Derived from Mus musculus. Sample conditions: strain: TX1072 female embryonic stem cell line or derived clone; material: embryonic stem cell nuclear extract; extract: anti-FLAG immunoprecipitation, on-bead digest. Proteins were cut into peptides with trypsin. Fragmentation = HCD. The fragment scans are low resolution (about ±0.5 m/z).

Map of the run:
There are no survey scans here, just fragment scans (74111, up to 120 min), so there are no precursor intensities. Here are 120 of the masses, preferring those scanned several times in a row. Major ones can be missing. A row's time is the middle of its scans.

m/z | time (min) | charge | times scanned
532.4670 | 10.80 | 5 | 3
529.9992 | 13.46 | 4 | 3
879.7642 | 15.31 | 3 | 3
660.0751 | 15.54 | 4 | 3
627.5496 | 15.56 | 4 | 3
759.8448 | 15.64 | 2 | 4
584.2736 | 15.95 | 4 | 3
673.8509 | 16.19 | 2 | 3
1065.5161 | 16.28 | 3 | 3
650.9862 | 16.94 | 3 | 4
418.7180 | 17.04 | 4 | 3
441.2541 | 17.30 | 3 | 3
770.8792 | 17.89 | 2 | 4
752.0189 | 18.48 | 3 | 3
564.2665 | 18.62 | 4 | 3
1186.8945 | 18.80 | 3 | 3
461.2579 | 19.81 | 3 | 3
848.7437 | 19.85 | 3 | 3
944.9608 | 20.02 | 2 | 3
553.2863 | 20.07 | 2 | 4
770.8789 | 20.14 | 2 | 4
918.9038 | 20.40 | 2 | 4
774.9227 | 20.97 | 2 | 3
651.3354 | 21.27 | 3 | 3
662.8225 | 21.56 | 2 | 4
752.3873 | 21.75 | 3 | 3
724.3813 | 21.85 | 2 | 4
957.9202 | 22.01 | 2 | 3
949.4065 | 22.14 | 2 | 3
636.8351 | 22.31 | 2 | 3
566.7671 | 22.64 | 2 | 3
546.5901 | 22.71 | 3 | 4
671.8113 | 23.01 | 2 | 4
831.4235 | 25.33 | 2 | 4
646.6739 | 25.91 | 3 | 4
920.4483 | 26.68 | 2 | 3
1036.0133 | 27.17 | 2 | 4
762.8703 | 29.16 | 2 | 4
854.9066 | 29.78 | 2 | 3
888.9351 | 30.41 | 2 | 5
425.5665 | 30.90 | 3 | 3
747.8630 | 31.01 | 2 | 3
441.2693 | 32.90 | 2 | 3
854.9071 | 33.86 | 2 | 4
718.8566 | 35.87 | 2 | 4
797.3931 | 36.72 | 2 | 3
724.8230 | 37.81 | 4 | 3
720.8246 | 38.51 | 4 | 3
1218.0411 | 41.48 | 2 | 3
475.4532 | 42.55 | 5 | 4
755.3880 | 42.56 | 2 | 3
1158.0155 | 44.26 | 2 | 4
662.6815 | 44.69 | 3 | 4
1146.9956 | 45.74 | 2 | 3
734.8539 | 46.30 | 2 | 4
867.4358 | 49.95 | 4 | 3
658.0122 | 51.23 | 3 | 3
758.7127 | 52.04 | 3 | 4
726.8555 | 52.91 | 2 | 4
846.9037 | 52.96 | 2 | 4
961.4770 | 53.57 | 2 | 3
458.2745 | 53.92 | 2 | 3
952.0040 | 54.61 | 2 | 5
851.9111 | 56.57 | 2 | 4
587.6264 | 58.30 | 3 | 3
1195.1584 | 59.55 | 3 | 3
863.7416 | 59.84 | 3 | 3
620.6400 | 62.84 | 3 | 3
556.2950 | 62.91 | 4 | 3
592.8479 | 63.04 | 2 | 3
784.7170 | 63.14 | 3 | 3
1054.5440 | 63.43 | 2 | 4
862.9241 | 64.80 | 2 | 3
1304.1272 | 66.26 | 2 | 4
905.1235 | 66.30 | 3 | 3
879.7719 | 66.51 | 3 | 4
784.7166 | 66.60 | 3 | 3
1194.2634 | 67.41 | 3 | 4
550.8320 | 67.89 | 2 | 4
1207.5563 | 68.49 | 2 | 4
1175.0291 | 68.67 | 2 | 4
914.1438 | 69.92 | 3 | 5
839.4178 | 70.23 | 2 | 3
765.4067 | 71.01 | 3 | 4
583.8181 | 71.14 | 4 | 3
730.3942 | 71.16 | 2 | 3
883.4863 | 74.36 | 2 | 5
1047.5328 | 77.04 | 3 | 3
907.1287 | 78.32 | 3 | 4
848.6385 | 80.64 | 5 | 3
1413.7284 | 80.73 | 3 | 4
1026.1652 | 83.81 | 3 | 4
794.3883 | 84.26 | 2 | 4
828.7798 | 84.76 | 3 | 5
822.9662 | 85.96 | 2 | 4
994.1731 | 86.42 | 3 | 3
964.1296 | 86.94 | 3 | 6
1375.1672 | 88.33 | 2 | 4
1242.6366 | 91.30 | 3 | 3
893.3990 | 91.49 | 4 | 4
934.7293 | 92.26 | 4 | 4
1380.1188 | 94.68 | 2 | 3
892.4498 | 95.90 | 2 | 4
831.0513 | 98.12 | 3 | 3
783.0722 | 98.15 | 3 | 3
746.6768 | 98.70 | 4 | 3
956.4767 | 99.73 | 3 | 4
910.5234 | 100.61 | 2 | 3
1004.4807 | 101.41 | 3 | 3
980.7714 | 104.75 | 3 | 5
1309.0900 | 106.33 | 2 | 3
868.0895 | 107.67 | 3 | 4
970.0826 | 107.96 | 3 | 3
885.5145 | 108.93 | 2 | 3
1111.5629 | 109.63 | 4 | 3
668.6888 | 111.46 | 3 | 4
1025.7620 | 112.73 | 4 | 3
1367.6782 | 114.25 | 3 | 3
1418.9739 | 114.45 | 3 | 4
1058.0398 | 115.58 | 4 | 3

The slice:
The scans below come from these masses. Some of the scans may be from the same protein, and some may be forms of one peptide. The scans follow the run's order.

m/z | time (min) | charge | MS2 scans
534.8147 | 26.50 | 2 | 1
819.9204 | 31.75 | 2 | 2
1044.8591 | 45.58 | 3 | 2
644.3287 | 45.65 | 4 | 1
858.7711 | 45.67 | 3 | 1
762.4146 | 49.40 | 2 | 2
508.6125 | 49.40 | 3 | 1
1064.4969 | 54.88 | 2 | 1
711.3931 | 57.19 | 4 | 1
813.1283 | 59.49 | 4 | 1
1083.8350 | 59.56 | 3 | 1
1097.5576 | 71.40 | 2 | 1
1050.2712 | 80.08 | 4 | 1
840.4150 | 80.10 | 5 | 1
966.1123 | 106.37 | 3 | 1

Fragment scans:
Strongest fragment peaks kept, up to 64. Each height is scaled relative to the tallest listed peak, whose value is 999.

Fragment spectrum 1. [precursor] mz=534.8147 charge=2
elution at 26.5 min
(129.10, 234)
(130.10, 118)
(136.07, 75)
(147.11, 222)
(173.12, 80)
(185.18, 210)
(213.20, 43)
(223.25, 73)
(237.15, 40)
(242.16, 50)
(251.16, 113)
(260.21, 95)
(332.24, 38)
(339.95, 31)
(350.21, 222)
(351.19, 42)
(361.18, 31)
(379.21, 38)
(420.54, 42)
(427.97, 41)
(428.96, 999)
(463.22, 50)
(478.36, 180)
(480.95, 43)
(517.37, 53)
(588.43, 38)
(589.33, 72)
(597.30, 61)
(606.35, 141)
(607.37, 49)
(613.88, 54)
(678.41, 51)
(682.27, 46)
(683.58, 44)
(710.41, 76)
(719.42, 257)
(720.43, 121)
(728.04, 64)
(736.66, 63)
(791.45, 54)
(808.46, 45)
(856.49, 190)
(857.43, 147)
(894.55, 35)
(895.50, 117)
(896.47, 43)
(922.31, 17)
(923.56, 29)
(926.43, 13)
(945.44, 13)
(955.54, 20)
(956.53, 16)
Annotated peaks:
| m/z | ion |
|---|---|
| 147.11 | y1 |
| 260.21 | y2 |
| 606.35 | y5 |
| 719.42 | y6 |
| 856.49 | y7 |
| 428.96 | y7 2+ |
| 955.54 | y8 |
| 213.20 | b2 |
| 350.21 | b3 |
| 463.22 | b4 |
| 678.41 | b6 |
| 129.10 | y1-H2O |
| 242.16 | y2-H2O |
| 588.43 | y5-H2O |
| 589.33 | y5-NH3 |
| 332.24 | b3-H2O |
| 791.45 | b7-H2O |
| 185.18 | a2 |
| 894.55 | a8 |
| 478.36 | y4 or y8 2+ |
| 351.19 | b3 13C |
| 607.37 | y5 13C |
| 720.43 | y6 13C |
Leading candidate: LVHIQSMLK
Confidence: high

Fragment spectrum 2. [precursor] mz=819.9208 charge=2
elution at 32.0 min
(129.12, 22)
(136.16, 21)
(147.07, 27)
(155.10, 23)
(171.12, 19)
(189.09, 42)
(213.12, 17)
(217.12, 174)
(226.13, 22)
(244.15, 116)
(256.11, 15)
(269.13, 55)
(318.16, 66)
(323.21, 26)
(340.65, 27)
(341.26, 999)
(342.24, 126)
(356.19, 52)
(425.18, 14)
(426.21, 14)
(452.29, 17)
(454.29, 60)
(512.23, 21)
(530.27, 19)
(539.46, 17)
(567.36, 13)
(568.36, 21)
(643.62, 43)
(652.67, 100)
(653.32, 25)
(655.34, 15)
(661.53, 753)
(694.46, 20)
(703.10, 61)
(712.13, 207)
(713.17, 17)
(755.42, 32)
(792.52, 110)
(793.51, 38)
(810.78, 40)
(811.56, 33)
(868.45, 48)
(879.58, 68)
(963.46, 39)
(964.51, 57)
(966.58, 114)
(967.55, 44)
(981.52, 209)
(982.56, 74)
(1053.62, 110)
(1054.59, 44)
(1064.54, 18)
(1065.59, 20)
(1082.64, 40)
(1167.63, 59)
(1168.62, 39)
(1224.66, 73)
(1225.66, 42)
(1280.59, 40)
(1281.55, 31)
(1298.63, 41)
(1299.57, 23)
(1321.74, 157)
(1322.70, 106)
Annotated peaks:
| m/z | ion |
|---|---|
| 147.07 | y1 |
| 244.15 | y2 |
| 341.26 | y3 |
| 567.36 | y5 |
| 792.52 | y7 |
| 879.58 | y8 |
| 966.58 | y9 |
| 1053.62 | y10 |
| 1224.66 | y12 |
| 1321.74 | y13 |
| 661.53 | y13 2+ |
| 712.13 | y14 2+ |
| 217.12 | b2 |
| 318.16 | b3 |
| 1298.63 | b13 |
| 129.12 | y1-H2O |
| 226.13 | y2-H2O |
| 323.21 | y3-H2O |
| 652.67 | y13-H2O 2+ |
| 568.36 | b6-H2O |
| 655.34 | b7-H2O |
| 1280.59 | b13-H2O |
| 189.09 | a2 |
| 793.51 | y7 13C |
| 967.55 | y9 13C |
| 1225.66 | y12 13C |
| 1299.57 | b13 13C |
| 1322.70 | y13 13C |
Leading candidate: SETPGNSSSPQLLPPK
Confidence: high

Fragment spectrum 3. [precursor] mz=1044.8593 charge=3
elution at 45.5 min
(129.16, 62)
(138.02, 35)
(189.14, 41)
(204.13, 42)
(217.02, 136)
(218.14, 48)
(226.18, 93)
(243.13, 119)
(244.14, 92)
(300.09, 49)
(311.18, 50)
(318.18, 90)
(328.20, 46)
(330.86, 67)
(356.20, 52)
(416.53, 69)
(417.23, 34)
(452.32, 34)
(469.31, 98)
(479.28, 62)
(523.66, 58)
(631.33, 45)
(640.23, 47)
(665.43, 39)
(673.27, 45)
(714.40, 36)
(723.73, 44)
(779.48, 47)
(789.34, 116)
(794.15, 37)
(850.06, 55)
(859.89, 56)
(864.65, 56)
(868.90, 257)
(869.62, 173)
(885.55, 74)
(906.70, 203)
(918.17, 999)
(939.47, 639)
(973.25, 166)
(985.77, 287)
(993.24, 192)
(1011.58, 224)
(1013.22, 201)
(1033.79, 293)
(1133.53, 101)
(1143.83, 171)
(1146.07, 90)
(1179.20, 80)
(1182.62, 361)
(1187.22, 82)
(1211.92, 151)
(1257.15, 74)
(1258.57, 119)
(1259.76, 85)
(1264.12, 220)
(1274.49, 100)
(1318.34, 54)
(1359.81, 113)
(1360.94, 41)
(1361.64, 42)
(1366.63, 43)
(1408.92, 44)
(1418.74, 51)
Annotated peaks:
| m/z | ion |
|---|---|
| 469.31 | y4 |
| 665.43 | y6 |
| 779.48 | y7 |
| 1258.57 | y12 |
| 869.62 | y16 2+ |
| 918.17 | y17 2+ |
| 1143.83 | y21 2+ |
| 1187.22 | y22 2+ |
| 1359.81 | y26 2+ |
| 939.47 | y27 3+ |
| 217.02 | b2 |
| 318.18 | b3 |
| 673.27 | b7 |
| 129.16 | y1-H2O |
| 226.18 | y2-H2O |
| 452.32 | y4-NH3 |
| 300.09 | b3-H2O |
| 189.14 | a2 |
| 906.70 | y27-H3PO4 3+ or y26 3+ |
| 1259.76 | y12 13C |
Leading candidate: SETPGNSSSPQLLPPKSS[Phospho]PDPAVNPVPKPK
Confidence: medium
Close rivals: SETPGNSSSPQLLPPKS[Phospho]SPDPAVNPVPKPK - very low

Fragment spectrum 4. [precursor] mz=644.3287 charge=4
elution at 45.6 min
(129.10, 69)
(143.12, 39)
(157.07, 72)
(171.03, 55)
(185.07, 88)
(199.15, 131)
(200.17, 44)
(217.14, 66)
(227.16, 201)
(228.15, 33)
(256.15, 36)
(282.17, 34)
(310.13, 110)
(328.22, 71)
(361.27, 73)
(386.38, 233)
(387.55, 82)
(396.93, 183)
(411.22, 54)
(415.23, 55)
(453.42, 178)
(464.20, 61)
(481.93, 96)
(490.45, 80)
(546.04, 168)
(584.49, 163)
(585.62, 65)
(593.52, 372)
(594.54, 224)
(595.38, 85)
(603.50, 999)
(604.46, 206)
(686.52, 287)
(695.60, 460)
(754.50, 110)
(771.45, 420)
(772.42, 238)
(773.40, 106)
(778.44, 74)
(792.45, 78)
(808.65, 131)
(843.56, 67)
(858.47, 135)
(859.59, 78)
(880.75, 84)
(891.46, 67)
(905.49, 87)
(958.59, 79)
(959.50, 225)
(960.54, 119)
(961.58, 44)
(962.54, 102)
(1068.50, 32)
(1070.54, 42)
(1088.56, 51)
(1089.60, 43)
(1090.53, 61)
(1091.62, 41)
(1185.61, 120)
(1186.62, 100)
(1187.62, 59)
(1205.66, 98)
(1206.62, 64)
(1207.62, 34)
Annotated peaks:
| m/z | ion |
|---|---|
| 361.27 | y3 |
| 464.20 | y4 |
| 771.45 | y7 |
| 386.38 | y7 2+ |
| 858.47 | y8 |
| 959.50 | y9 |
| 1088.56 | y10 |
| 1185.61 | y11 |
| 593.52 | y11 2+ |
| 792.45 | b7 |
| 396.93 | b7 2+ |
| 905.49 | b8 |
| 453.42 | b8 2+ |
| 962.54 | b9 |
| 481.93 | b9 2+ |
| 1090.53 | b10 |
| 546.04 | b10 2+ |
| 603.50 | b11 2+ |
| 695.60 | b13 2+ |
| 808.65 | b15 2+ |
| 129.10 | y1-H2O |
| 754.50 | y7-NH3 |
| 1070.54 | y10-H2O |
| 686.52 | b13-H2O 2+ |
| 1205.66 | b11 or b23-H2O 2+ |
| 772.42 | y7 13C |
| 859.59 | y8 13C |
| 960.54 | y9 13C |
| 1089.60 | y10 13C |
| 1091.62 | b10 13C |
| 1186.62 | y11 13C |
Leading candidate: HSRNPSLLGQDPSPETSPPICTLK
Confidence: high

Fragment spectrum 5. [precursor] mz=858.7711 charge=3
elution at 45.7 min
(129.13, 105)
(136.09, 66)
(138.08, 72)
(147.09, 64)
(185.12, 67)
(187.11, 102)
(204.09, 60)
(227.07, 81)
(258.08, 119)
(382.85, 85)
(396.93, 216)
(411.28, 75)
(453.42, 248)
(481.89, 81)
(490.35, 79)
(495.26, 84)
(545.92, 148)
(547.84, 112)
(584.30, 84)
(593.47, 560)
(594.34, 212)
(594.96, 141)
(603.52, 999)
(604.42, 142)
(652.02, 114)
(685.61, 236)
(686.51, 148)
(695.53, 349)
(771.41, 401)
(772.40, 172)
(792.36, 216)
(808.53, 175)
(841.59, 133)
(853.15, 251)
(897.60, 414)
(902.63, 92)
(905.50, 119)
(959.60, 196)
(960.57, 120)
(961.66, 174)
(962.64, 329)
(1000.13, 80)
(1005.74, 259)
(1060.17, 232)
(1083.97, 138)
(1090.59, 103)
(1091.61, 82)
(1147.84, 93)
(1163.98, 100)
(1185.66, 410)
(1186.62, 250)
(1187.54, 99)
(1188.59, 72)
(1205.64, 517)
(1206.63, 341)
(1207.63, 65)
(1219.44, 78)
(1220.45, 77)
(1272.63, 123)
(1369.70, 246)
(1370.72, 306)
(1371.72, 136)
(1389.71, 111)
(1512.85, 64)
Same neutral mass as scan 4, at another charge and at about the same time. Shared peaks include that scan's b10 2+, b11 2+, b13 2+, b15 2+, y7, y9, y11 and y11 2+.
Annotated peaks:
| m/z | ion |
|---|---|
| 147.09 | y1 |
| 771.41 | y7 |
| 959.60 | y9 |
| 1185.66 | y11 |
| 593.47 | y11 2+ |
| 1272.63 | y12 |
| 1369.70 | y13 |
| 685.61 | y13 2+ |
| 1219.44 | y23 2+ |
| 495.26 | b4 |
| 792.36 | b7 |
| 396.93 | b7 2+ |
| 905.50 | b8 |
| 453.42 | b8 2+ |
| 962.64 | b9 |
| 481.89 | b9 2+ |
| 1090.59 | b10 |
| 545.92 | b10 2+ |
| 1205.64 | b11 |
| 603.52 | b11 2+ |
| 652.02 | b12 2+ |
| 1389.71 | b13 |
| 695.53 | b13 2+ |
| 808.53 | b15 2+ |
| 902.63 | b17 2+ |
| 129.13 | y1-H2O |
| 853.15 | p-H2O 3+ |
| 772.40 | y7 13C |
| 960.57 | y9 13C |
| 1091.61 | b10 13C |
| 1186.62 | y11 13C |
| 1206.63 | b11 13C |
Leading candidate: HSRNPSLLGQDPSPETSPPICTLK
Confidence: high

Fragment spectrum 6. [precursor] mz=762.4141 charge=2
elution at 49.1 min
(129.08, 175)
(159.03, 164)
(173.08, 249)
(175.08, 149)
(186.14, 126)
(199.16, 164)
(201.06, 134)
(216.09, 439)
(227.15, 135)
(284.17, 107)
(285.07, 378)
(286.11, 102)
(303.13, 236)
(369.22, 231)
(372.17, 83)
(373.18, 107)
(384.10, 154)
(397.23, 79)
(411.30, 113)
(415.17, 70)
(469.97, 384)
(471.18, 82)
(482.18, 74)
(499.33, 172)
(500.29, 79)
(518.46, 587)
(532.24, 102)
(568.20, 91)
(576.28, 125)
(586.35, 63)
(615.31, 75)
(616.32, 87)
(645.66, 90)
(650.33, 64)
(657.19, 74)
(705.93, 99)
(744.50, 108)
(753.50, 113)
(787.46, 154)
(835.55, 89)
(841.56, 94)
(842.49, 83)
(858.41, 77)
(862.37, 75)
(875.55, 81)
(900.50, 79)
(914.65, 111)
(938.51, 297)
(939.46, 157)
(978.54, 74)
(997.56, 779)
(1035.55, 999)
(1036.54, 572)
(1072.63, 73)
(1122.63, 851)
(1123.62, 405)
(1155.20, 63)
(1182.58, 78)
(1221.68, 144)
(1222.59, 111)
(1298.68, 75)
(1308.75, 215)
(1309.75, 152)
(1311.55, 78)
Annotated peaks:
| m/z | ion |
|---|---|
| 175.08 | y1 |
| 369.22 | y3 |
| 532.24 | y4 |
| 744.50 | y6 |
| 841.56 | y7 |
| 938.51 | y8 |
| 469.97 | y8 2+ |
| 1035.55 | y9 |
| 518.46 | y9 2+ |
| 1122.63 | y10 |
| 1221.68 | y11 |
| 1308.75 | y12 |
| 216.09 | b2 |
| 303.13 | b3 |
| 586.35 | b6 |
| 199.16 | b2-NH3 |
| 285.07 | b3-H2O |
| 384.10 | b4-H2O |
| 568.20 | b6-H2O |
| 862.37 | b9-NH3 |
| 753.50 | p-H2O 2+ |
| 939.46 | y8 13C |
| 1036.54 | y9 13C |
| 1123.62 | y10 13C |
| 1222.59 | y11 13C |
| 1309.75 | y12 13C |
Leading candidate: SQSVSPPPVLYPPR
Confidence: high

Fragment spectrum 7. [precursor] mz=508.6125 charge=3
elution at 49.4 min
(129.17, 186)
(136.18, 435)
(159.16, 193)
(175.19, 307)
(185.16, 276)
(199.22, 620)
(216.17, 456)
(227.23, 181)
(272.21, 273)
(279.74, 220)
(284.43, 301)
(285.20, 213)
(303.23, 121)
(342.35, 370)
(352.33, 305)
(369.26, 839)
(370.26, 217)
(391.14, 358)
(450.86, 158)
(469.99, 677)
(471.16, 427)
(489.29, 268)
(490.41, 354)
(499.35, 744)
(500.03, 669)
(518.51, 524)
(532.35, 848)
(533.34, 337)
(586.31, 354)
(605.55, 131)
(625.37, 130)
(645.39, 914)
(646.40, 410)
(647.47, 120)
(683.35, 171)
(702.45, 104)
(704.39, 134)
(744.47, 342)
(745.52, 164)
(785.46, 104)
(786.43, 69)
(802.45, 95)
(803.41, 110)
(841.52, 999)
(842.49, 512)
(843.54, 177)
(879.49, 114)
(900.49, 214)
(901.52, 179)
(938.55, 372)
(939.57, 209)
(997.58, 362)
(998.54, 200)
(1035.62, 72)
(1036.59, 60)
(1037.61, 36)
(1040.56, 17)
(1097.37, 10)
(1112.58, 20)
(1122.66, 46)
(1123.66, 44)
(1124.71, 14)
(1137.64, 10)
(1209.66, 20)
The same neutral mass as scan 6, at another charge and at about the same time. Shared peaks include scan 6's y4, y6, y7, y8, y8 2+, y9, y9 2+ and y10.
Annotated peaks:
| m/z | ion |
|---|---|
| 175.19 | y1 |
| 272.21 | y2 |
| 369.26 | y3 |
| 185.16 | y3 2+ |
| 532.35 | y4 |
| 645.39 | y5 |
| 744.47 | y6 |
| 841.52 | y7 |
| 938.55 | y8 |
| 469.99 | y8 2+ |
| 1035.62 | y9 |
| 518.51 | y9 2+ |
| 1122.66 | y10 |
| 216.17 | b2 |
| 303.23 | b3 |
| 489.29 | b5 |
| 586.31 | b6 |
| 683.35 | b7 |
| 342.35 | b7 2+ |
| 391.14 | b8 2+ |
| 879.49 | b9 |
| 1137.64 | b11-H2O |
| 136.18 | Imm-Y |
| 370.26 | y3 13C |
| 533.34 | y4 13C |
| 646.40 | y5 13C |
| 745.52 | y6 13C |
| 842.49 | y7 13C |
| 939.57 | y8 13C |
| 1036.59 | y9 13C |
Leading candidate: SQSVSPPPVLYPPR
Confidence: high

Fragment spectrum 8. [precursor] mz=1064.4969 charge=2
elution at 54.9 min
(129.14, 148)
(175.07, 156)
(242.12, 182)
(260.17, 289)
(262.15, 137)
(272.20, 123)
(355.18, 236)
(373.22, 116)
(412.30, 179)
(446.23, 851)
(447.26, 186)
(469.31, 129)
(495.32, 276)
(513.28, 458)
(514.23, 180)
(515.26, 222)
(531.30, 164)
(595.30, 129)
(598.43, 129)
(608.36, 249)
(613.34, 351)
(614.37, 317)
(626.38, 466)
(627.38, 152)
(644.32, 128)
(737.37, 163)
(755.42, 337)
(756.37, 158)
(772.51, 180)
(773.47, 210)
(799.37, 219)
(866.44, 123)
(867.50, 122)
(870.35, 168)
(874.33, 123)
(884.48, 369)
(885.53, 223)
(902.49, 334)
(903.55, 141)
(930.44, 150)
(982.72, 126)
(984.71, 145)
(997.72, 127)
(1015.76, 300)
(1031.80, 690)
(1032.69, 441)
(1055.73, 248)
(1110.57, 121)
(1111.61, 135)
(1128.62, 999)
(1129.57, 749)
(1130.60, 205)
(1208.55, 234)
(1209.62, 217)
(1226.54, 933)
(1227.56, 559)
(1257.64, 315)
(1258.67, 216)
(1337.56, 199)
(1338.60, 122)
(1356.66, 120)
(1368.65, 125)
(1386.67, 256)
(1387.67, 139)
Annotated peaks:
| m/z | ion |
|---|---|
| 175.07 | y1 |
| 262.15 | y2 |
| 446.23 | y4 |
| 613.34 | y5 |
| 799.37 | y7 |
| 870.35 | y8 |
| 1129.57 | y11 |
| 1226.54 | y12 |
| 260.17 | b3 |
| 373.22 | b4 |
| 531.30 | b6 |
| 644.32 | b7 |
| 773.47 | b8 |
| 902.49 | b9 |
| 1258.67 | b13 |
| 515.26 | y5-H3PO4 |
| 595.30 | y5-H2O |
| 772.51 | y8-H3PO4 |
| 930.44 | y10-H3PO4 |
| 1128.62 | y12-H3PO4 |
| 1208.55 | y12-H2O |
| 1257.64 | y13-H3PO4 |
| 1337.56 | y13-H2O |
| 1386.67 | y14-H3PO4 |
| 242.12 | b3-H2O |
| 355.18 | b4-H2O |
| 412.30 | b5-H2O |
| 513.28 | b6-H2O |
| 626.38 | b7-H2O |
| 755.42 | b8-H2O |
| 884.48 | b9-H2O |
| 1015.76 | p-H3PO4 2+ |
| 1055.73 | p-H2O 2+ |
| 447.26 | y4 13C |
| 514.23 | b6-H2O 13C |
| 627.38 | b7-H2O 13C |
| 756.37 | b8-H2O 13C |
| 885.53 | b9-H2O 13C |
| 903.55 | b9 13C |
| 1130.60 | y11 13C |
| 1209.62 | y12-H2O 13C |
| 1227.56 | y12 13C |
| 1387.67 | y14-H3PO4 13C |
Leading candidate: TGTLGTLEEPTGTASVS[Phospho]PSSR
Confidence: fairly high

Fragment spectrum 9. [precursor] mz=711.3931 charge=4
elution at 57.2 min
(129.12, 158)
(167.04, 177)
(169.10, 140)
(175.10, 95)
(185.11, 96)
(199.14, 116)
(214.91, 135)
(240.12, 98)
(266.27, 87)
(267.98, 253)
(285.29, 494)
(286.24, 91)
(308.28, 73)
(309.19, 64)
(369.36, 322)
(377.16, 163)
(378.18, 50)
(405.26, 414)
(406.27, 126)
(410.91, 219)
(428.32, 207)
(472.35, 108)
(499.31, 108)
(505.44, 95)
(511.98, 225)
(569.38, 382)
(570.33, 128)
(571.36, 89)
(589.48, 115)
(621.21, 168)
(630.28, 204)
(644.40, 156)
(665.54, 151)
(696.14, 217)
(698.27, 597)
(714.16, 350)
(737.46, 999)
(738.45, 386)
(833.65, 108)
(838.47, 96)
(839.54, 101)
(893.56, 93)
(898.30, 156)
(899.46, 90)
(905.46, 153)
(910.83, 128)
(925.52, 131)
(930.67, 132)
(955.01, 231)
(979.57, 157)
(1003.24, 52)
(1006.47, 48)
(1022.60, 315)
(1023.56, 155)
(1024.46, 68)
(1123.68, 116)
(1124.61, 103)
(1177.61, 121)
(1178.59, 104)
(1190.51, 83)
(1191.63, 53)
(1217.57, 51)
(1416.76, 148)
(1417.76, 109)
Annotated peaks:
| m/z | ion |
|---|---|
| 175.10 | y1 |
| 472.35 | y4 |
| 569.38 | y5 |
| 285.29 | y5 2+ |
| 737.46 | y7 |
| 369.36 | y7 2+ |
| 838.47 | y8 |
| 925.52 | y9 |
| 1022.60 | y10 |
| 511.98 | y10 2+ |
| 665.54 | y13 2+ |
| 714.16 | y14 2+ |
| 833.65 | y17 2+ |
| 698.27 | b7 |
| 979.57 | b10 |
| 1177.61 | b12 |
| 589.48 | b12 2+ |
| 1416.76 | b15 |
| 1003.24 | b21 2+ |
| 570.33 | y5 13C |
| 738.45 | y7 13C |
| 1023.56 | y10 13C |
| 1178.59 | b12 13C |
| 1417.76 | b15 13C |
Leading candidate: TKPSNGLPPSPTPAAPPPLPSTPAPPVTR
Confidence: fairly high

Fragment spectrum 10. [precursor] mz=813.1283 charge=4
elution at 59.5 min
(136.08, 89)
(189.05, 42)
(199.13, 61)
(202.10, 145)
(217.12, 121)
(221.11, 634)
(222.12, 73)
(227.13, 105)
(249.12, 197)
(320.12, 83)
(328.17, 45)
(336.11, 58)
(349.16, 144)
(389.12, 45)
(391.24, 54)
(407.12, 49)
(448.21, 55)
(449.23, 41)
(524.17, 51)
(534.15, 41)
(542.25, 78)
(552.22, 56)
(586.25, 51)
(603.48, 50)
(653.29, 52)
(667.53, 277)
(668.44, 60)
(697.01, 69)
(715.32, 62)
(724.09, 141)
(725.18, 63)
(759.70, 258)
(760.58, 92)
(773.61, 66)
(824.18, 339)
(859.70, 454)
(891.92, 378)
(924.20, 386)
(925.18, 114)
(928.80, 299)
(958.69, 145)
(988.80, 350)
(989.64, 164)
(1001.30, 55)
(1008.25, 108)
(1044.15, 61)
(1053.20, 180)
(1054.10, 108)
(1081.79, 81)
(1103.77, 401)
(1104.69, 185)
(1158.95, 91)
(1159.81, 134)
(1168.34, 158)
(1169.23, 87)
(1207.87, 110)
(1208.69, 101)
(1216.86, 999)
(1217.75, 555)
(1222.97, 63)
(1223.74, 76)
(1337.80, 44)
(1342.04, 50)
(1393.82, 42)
Annotated peaks:
| m/z | ion |
|---|---|
| 389.12 | y3 |
| 667.53 | y11 2+ |
| 724.09 | y12 2+ |
| 759.70 | y13 2+ |
| 824.18 | y14 2+ |
| 859.70 | y15 2+ |
| 924.20 | y16 2+ |
| 988.80 | y17 2+ |
| 1053.20 | y18 2+ |
| 1103.77 | y19 2+ |
| 1168.34 | y20 2+ |
| 1216.86 | y21 2+ |
| 1342.04 | y23 2+ |
| 1001.30 | y26 3+ |
| 249.12 | b2 |
| 336.11 | b3 |
| 958.69 | b17 2+ |
| 1207.87 | y21-H2O 2+ |
| 221.11 | a2 |
| 136.08 | Imm-Y |
Leading candidate: TFSECSYPETEEEAEALPGRDSLYRLEK
Confidence: high

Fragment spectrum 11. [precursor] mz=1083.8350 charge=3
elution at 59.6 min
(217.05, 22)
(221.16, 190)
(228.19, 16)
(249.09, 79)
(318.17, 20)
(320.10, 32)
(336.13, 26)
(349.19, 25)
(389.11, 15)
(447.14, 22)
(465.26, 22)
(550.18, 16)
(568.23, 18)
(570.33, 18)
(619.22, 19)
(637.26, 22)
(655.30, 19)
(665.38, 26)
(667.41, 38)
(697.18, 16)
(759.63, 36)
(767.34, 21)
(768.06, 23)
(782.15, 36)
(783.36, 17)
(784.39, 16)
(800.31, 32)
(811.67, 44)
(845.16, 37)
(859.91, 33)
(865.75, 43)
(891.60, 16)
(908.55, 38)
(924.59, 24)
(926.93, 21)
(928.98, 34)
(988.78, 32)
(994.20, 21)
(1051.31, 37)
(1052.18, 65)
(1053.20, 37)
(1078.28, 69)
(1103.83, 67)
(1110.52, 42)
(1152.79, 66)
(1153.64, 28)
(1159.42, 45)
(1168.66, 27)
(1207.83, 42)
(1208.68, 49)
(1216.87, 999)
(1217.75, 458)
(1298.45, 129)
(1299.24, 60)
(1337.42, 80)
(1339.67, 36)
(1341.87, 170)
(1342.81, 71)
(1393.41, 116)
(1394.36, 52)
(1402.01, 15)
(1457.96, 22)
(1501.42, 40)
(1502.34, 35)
The same neutral mass as scan 10, at another charge and at about the same time. Shared peaks include that scan's b2, b3, y11 2+, y13 2+, y17 2+, y19 2+, y21 2+ and y23 2+.
Annotated peaks:
| m/z | ion |
|---|---|
| 908.55 | y7 |
| 667.41 | y11 2+ |
| 759.63 | y13 2+ |
| 988.78 | y17 2+ |
| 1103.83 | y19 2+ |
| 1216.87 | y21 2+ |
| 1298.45 | y22 2+ |
| 1341.87 | y23 2+ |
| 1393.41 | y24 2+ |
| 1457.96 | y25 2+ |
| 1501.42 | y26 2+ |
| 249.09 | b2 |
| 336.13 | b3 |
| 465.26 | b4 |
| 568.23 | b5 |
| 655.30 | b6 |
| 318.17 | b3-H2O |
| 447.14 | b4-H2O |
| 637.26 | b6-H2O |
| 800.31 | b7-H2O |
| 221.16 | a2 |
Leading candidate: TFSECSYPETEEEAEALPGRDSLYRLEK
Confidence: high

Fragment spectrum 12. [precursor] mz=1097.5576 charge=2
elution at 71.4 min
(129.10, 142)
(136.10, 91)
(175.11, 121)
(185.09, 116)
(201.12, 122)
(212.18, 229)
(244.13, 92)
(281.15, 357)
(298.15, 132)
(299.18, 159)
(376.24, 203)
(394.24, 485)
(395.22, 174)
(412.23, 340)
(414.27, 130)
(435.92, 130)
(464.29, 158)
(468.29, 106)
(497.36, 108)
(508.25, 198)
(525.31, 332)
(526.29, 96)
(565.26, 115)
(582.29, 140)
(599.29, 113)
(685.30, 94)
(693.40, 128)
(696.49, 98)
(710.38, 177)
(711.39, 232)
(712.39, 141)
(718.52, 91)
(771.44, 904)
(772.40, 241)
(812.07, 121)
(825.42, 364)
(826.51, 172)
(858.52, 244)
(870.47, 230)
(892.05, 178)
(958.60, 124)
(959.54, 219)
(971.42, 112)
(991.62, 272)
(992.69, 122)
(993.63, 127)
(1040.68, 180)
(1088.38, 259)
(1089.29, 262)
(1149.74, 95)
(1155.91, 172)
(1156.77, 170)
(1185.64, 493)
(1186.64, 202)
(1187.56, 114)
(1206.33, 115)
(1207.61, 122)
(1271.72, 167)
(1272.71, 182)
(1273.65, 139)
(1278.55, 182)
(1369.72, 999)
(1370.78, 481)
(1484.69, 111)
Compared with scan 4, this peptide measures about 380.19 Da lighter. Recurring here: that scan's y4, y7, y8, y9 and y11. Shifted by that mass: that scan's b7 to 412.23 (b4 here), b8 to 525.31 (b5 here), b9 to 582.29 (b6 here), b10 to 710.38 (b7 here).
Annotated peaks:
| m/z | ion |
|---|---|
| 464.29 | y4 |
| 771.44 | y7 |
| 858.52 | y8 |
| 959.54 | y9 |
| 1185.64 | y11 |
| 1272.71 | y12 |
| 1369.72 | y13 |
| 685.30 | y13 2+ |
| 1484.69 | y14 |
| 892.05 | y17 2+ |
| 1040.68 | y20 2+ |
| 212.18 | b2 |
| 299.18 | b3 |
| 412.23 | b4 |
| 525.31 | b5 |
| 582.29 | b6 |
| 710.38 | b7 |
| 825.42 | b8 |
| 129.10 | y1-H2O |
| 281.15 | b3-H2O |
| 394.24 | b4-H2O |
| 508.25 | b5-NH3 |
| 565.26 | b6-NH3 |
| 693.40 | b7-NH3 |
| 497.36 | a5 |
| 1207.61 | a12 |
| 526.29 | b5 13C |
| 772.40 | y7 13C |
| 826.51 | b8 13C |
| 1186.64 | y11 13C |
| 1273.65 | y12 13C |
| 1370.78 | y13 13C |
Leading candidate: NPSLLGQDPSPETSPPICTLK
Confidence: high

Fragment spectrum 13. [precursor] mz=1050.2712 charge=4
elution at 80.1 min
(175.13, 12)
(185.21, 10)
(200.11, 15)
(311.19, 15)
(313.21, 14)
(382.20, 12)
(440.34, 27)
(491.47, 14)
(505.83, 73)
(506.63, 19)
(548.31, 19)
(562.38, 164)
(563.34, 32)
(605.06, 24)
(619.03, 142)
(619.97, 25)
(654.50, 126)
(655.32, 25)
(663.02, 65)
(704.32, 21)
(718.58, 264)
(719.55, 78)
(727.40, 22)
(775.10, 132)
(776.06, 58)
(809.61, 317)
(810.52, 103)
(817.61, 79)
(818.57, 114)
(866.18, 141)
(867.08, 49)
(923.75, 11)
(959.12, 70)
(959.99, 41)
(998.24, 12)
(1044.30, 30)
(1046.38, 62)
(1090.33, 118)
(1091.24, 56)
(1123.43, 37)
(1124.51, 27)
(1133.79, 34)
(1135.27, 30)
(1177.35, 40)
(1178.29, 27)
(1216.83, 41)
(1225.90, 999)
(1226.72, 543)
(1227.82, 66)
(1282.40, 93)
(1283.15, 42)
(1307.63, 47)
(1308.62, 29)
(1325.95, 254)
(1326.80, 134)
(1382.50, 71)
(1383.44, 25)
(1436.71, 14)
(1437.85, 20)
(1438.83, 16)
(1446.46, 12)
Annotated peaks:
| m/z | ion |
|---|---|
| 175.13 | y1 |
| 1090.33 | y20 2+ |
| 1133.79 | y21 2+ |
| 1177.35 | y22 2+ |
| 1225.90 | y23 2+ |
| 817.61 | y23 3+ |
| 1282.40 | y24 2+ |
| 1325.95 | y25 2+ |
| 1382.50 | y26 2+ |
| 440.34 | b7 2+ |
| 505.83 | b8 2+ |
| 1123.43 | b9 |
| 562.38 | b9 2+ |
| 1307.63 | b11 |
| 654.50 | b11 2+ |
| 718.58 | b12 2+ |
| 775.10 | b13 2+ |
| 818.57 | b14 2+ |
| 809.61 | b14-H2O 2+ |
| 866.18 | b15-H2O 2+ |
| 619.03 | b10 2+ or y11 2+ |
| 1124.51 | b9 13C |
| 1308.62 | b11 13C |
Leading candidate: RHSHDDMMLLAQLSLPSSPSSLNEDSLSTTSELLSSRR
Confidence: fairly high

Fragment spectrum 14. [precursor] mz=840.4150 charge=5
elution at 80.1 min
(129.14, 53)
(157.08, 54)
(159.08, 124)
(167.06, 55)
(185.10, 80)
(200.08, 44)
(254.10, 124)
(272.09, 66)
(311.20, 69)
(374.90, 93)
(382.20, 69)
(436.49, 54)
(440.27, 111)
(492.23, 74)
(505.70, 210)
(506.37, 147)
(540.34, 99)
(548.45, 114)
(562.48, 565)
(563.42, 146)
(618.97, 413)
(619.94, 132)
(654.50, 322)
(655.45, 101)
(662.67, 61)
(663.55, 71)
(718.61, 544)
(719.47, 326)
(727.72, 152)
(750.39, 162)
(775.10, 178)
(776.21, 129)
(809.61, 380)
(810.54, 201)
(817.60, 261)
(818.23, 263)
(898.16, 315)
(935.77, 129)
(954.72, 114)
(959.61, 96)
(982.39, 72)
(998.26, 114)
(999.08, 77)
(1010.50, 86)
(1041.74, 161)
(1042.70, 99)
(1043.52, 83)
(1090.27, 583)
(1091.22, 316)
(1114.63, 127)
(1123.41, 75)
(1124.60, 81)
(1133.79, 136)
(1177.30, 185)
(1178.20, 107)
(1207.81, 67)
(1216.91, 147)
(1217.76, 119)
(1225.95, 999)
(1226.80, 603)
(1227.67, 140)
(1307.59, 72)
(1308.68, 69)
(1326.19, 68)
Same neutral mass as scan 13, at another charge and at about the same time. Shared peaks include scan 13's b11 2+, b12 2+, b13 2+, y20 2+, y21 2+, y22 2+, y23 2+ and y23 3+.
Annotated peaks:
| m/z | ion |
|---|---|
| 898.16 | y16 2+ |
| 954.72 | y17 2+ |
| 998.26 | y18 2+ |
| 1041.74 | y19 2+ |
| 1090.27 | y20 2+ |
| 1133.79 | y21 2+ |
| 1177.30 | y22 2+ |
| 1225.95 | y23 2+ |
| 817.60 | y23 3+ |
| 374.90 | b6 2+ |
| 440.27 | b7 2+ |
| 505.70 | b8 2+ |
| 1123.41 | b9 |
| 562.48 | b9 2+ |
| 1307.59 | b11 |
| 654.50 | b11 2+ |
| 718.61 | b12 2+ |
| 775.10 | b13 2+ |
| 157.08 | y1-H2O |
| 1124.60 | y21-H2O 2+ |
| 129.14 | a1 |
| 618.97 | b10 2+ or y11 2+ |
| 1010.50 | b8 or b18 2+ |
| 1308.68 | b11 13C |
Leading candidate: RHSHDDMMLLAQLSLPSSPSSLNEDSLSTTSELLSSRR
Confidence: high

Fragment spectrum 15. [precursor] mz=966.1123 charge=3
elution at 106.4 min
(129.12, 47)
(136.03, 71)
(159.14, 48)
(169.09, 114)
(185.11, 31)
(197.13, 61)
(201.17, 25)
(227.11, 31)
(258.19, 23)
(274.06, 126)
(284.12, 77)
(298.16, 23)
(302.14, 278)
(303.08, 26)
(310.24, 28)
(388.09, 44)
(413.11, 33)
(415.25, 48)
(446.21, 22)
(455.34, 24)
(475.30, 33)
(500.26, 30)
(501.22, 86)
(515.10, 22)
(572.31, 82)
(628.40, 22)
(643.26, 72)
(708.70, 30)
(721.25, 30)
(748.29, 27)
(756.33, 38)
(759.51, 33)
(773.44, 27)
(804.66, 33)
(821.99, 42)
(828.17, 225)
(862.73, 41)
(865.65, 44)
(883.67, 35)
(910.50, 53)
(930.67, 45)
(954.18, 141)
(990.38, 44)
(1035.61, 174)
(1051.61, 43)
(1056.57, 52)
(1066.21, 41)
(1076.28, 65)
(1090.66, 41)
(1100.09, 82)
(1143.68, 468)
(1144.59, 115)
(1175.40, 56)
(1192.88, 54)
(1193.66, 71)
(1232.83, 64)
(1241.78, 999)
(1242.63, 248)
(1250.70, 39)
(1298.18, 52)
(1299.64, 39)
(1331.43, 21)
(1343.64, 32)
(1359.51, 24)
Annotated peaks:
| m/z | ion |
|---|---|
| 475.30 | y4 |
| 910.50 | y16 2+ |
| 1035.61 | y18 2+ |
| 1100.09 | y19 2+ |
| 1143.68 | y20 2+ |
| 1241.78 | y22 2+ |
| 828.17 | y22 3+ |
| 1298.18 | y23 2+ |
| 302.14 | b2 |
| 415.25 | b3 |
| 572.31 | y5-H2O |
| 284.12 | b2-H2O |
| 274.06 | a2 |
| 954.18 | y17 2+ or b16 2+ |
| 136.03 | Imm-Y |
| 159.14 | Imm-W |
Leading candidate: DWLPVSEYSSETFSFMLTGEDGSRR
Confidence: fairly high

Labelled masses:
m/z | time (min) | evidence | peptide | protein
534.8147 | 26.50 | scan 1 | LVHIQSMLK | Dennd2b
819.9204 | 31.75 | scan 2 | SETPGNSSSPQLLPPK | Dennd2b
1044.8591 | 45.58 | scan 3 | SETPGNSSSPQLLPPKSS[Phospho]PDPAVNPVPKPK (site uncertain) | Dennd2b
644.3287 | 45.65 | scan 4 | HSRNPSLLGQDPSPETSPPICTLK | Dennd2b
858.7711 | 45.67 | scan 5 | HSRNPSLLGQDPSPETSPPICTLK | Dennd2b
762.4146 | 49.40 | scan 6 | SQSVSPPPVLYPPR | Dennd2b
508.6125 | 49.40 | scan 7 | SQSVSPPPVLYPPR | Dennd2b
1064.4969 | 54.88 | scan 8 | TGTLGTLEEPTGTASVS[Phospho]PSSR | Dennd2b
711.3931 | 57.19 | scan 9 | TKPSNGLPPSPTPAAPPPLPSTPAPPVTR | Dennd2b
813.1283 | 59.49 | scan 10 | TFSECSYPETEEEAEALPGRDSLYRLEK | Dennd2b
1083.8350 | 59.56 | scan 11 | TFSECSYPETEEEAEALPGRDSLYRLEK | Dennd2b
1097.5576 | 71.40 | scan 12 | NPSLLGQDPSPETSPPICTLK | Dennd2b
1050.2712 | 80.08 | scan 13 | RHSHDDMMLLAQLSLPSSPSSLNEDSLSTTSELLSSRR | Dennd2b
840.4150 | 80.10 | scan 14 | RHSHDDMMLLAQLSLPSSPSSLNEDSLSTTSELLSSRR | Dennd2b
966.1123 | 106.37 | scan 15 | DWLPVSEYSSETFSFMLTGEDGSRR | Dennd2b

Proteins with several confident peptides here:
- Scans 1, 2, 3, 4, 5, 6, 7, 8, 9, 10, 11, 12, 13, 14 and 15: 11 peptides of DENN domain-containing protein 2B (Dennd2b, Q924W7). These scans cover residues 28-41, 71-94, 228-255, 314-334, 359-388, 401-429, 569-606, 665-673 and 749-773 of its 1134 residues.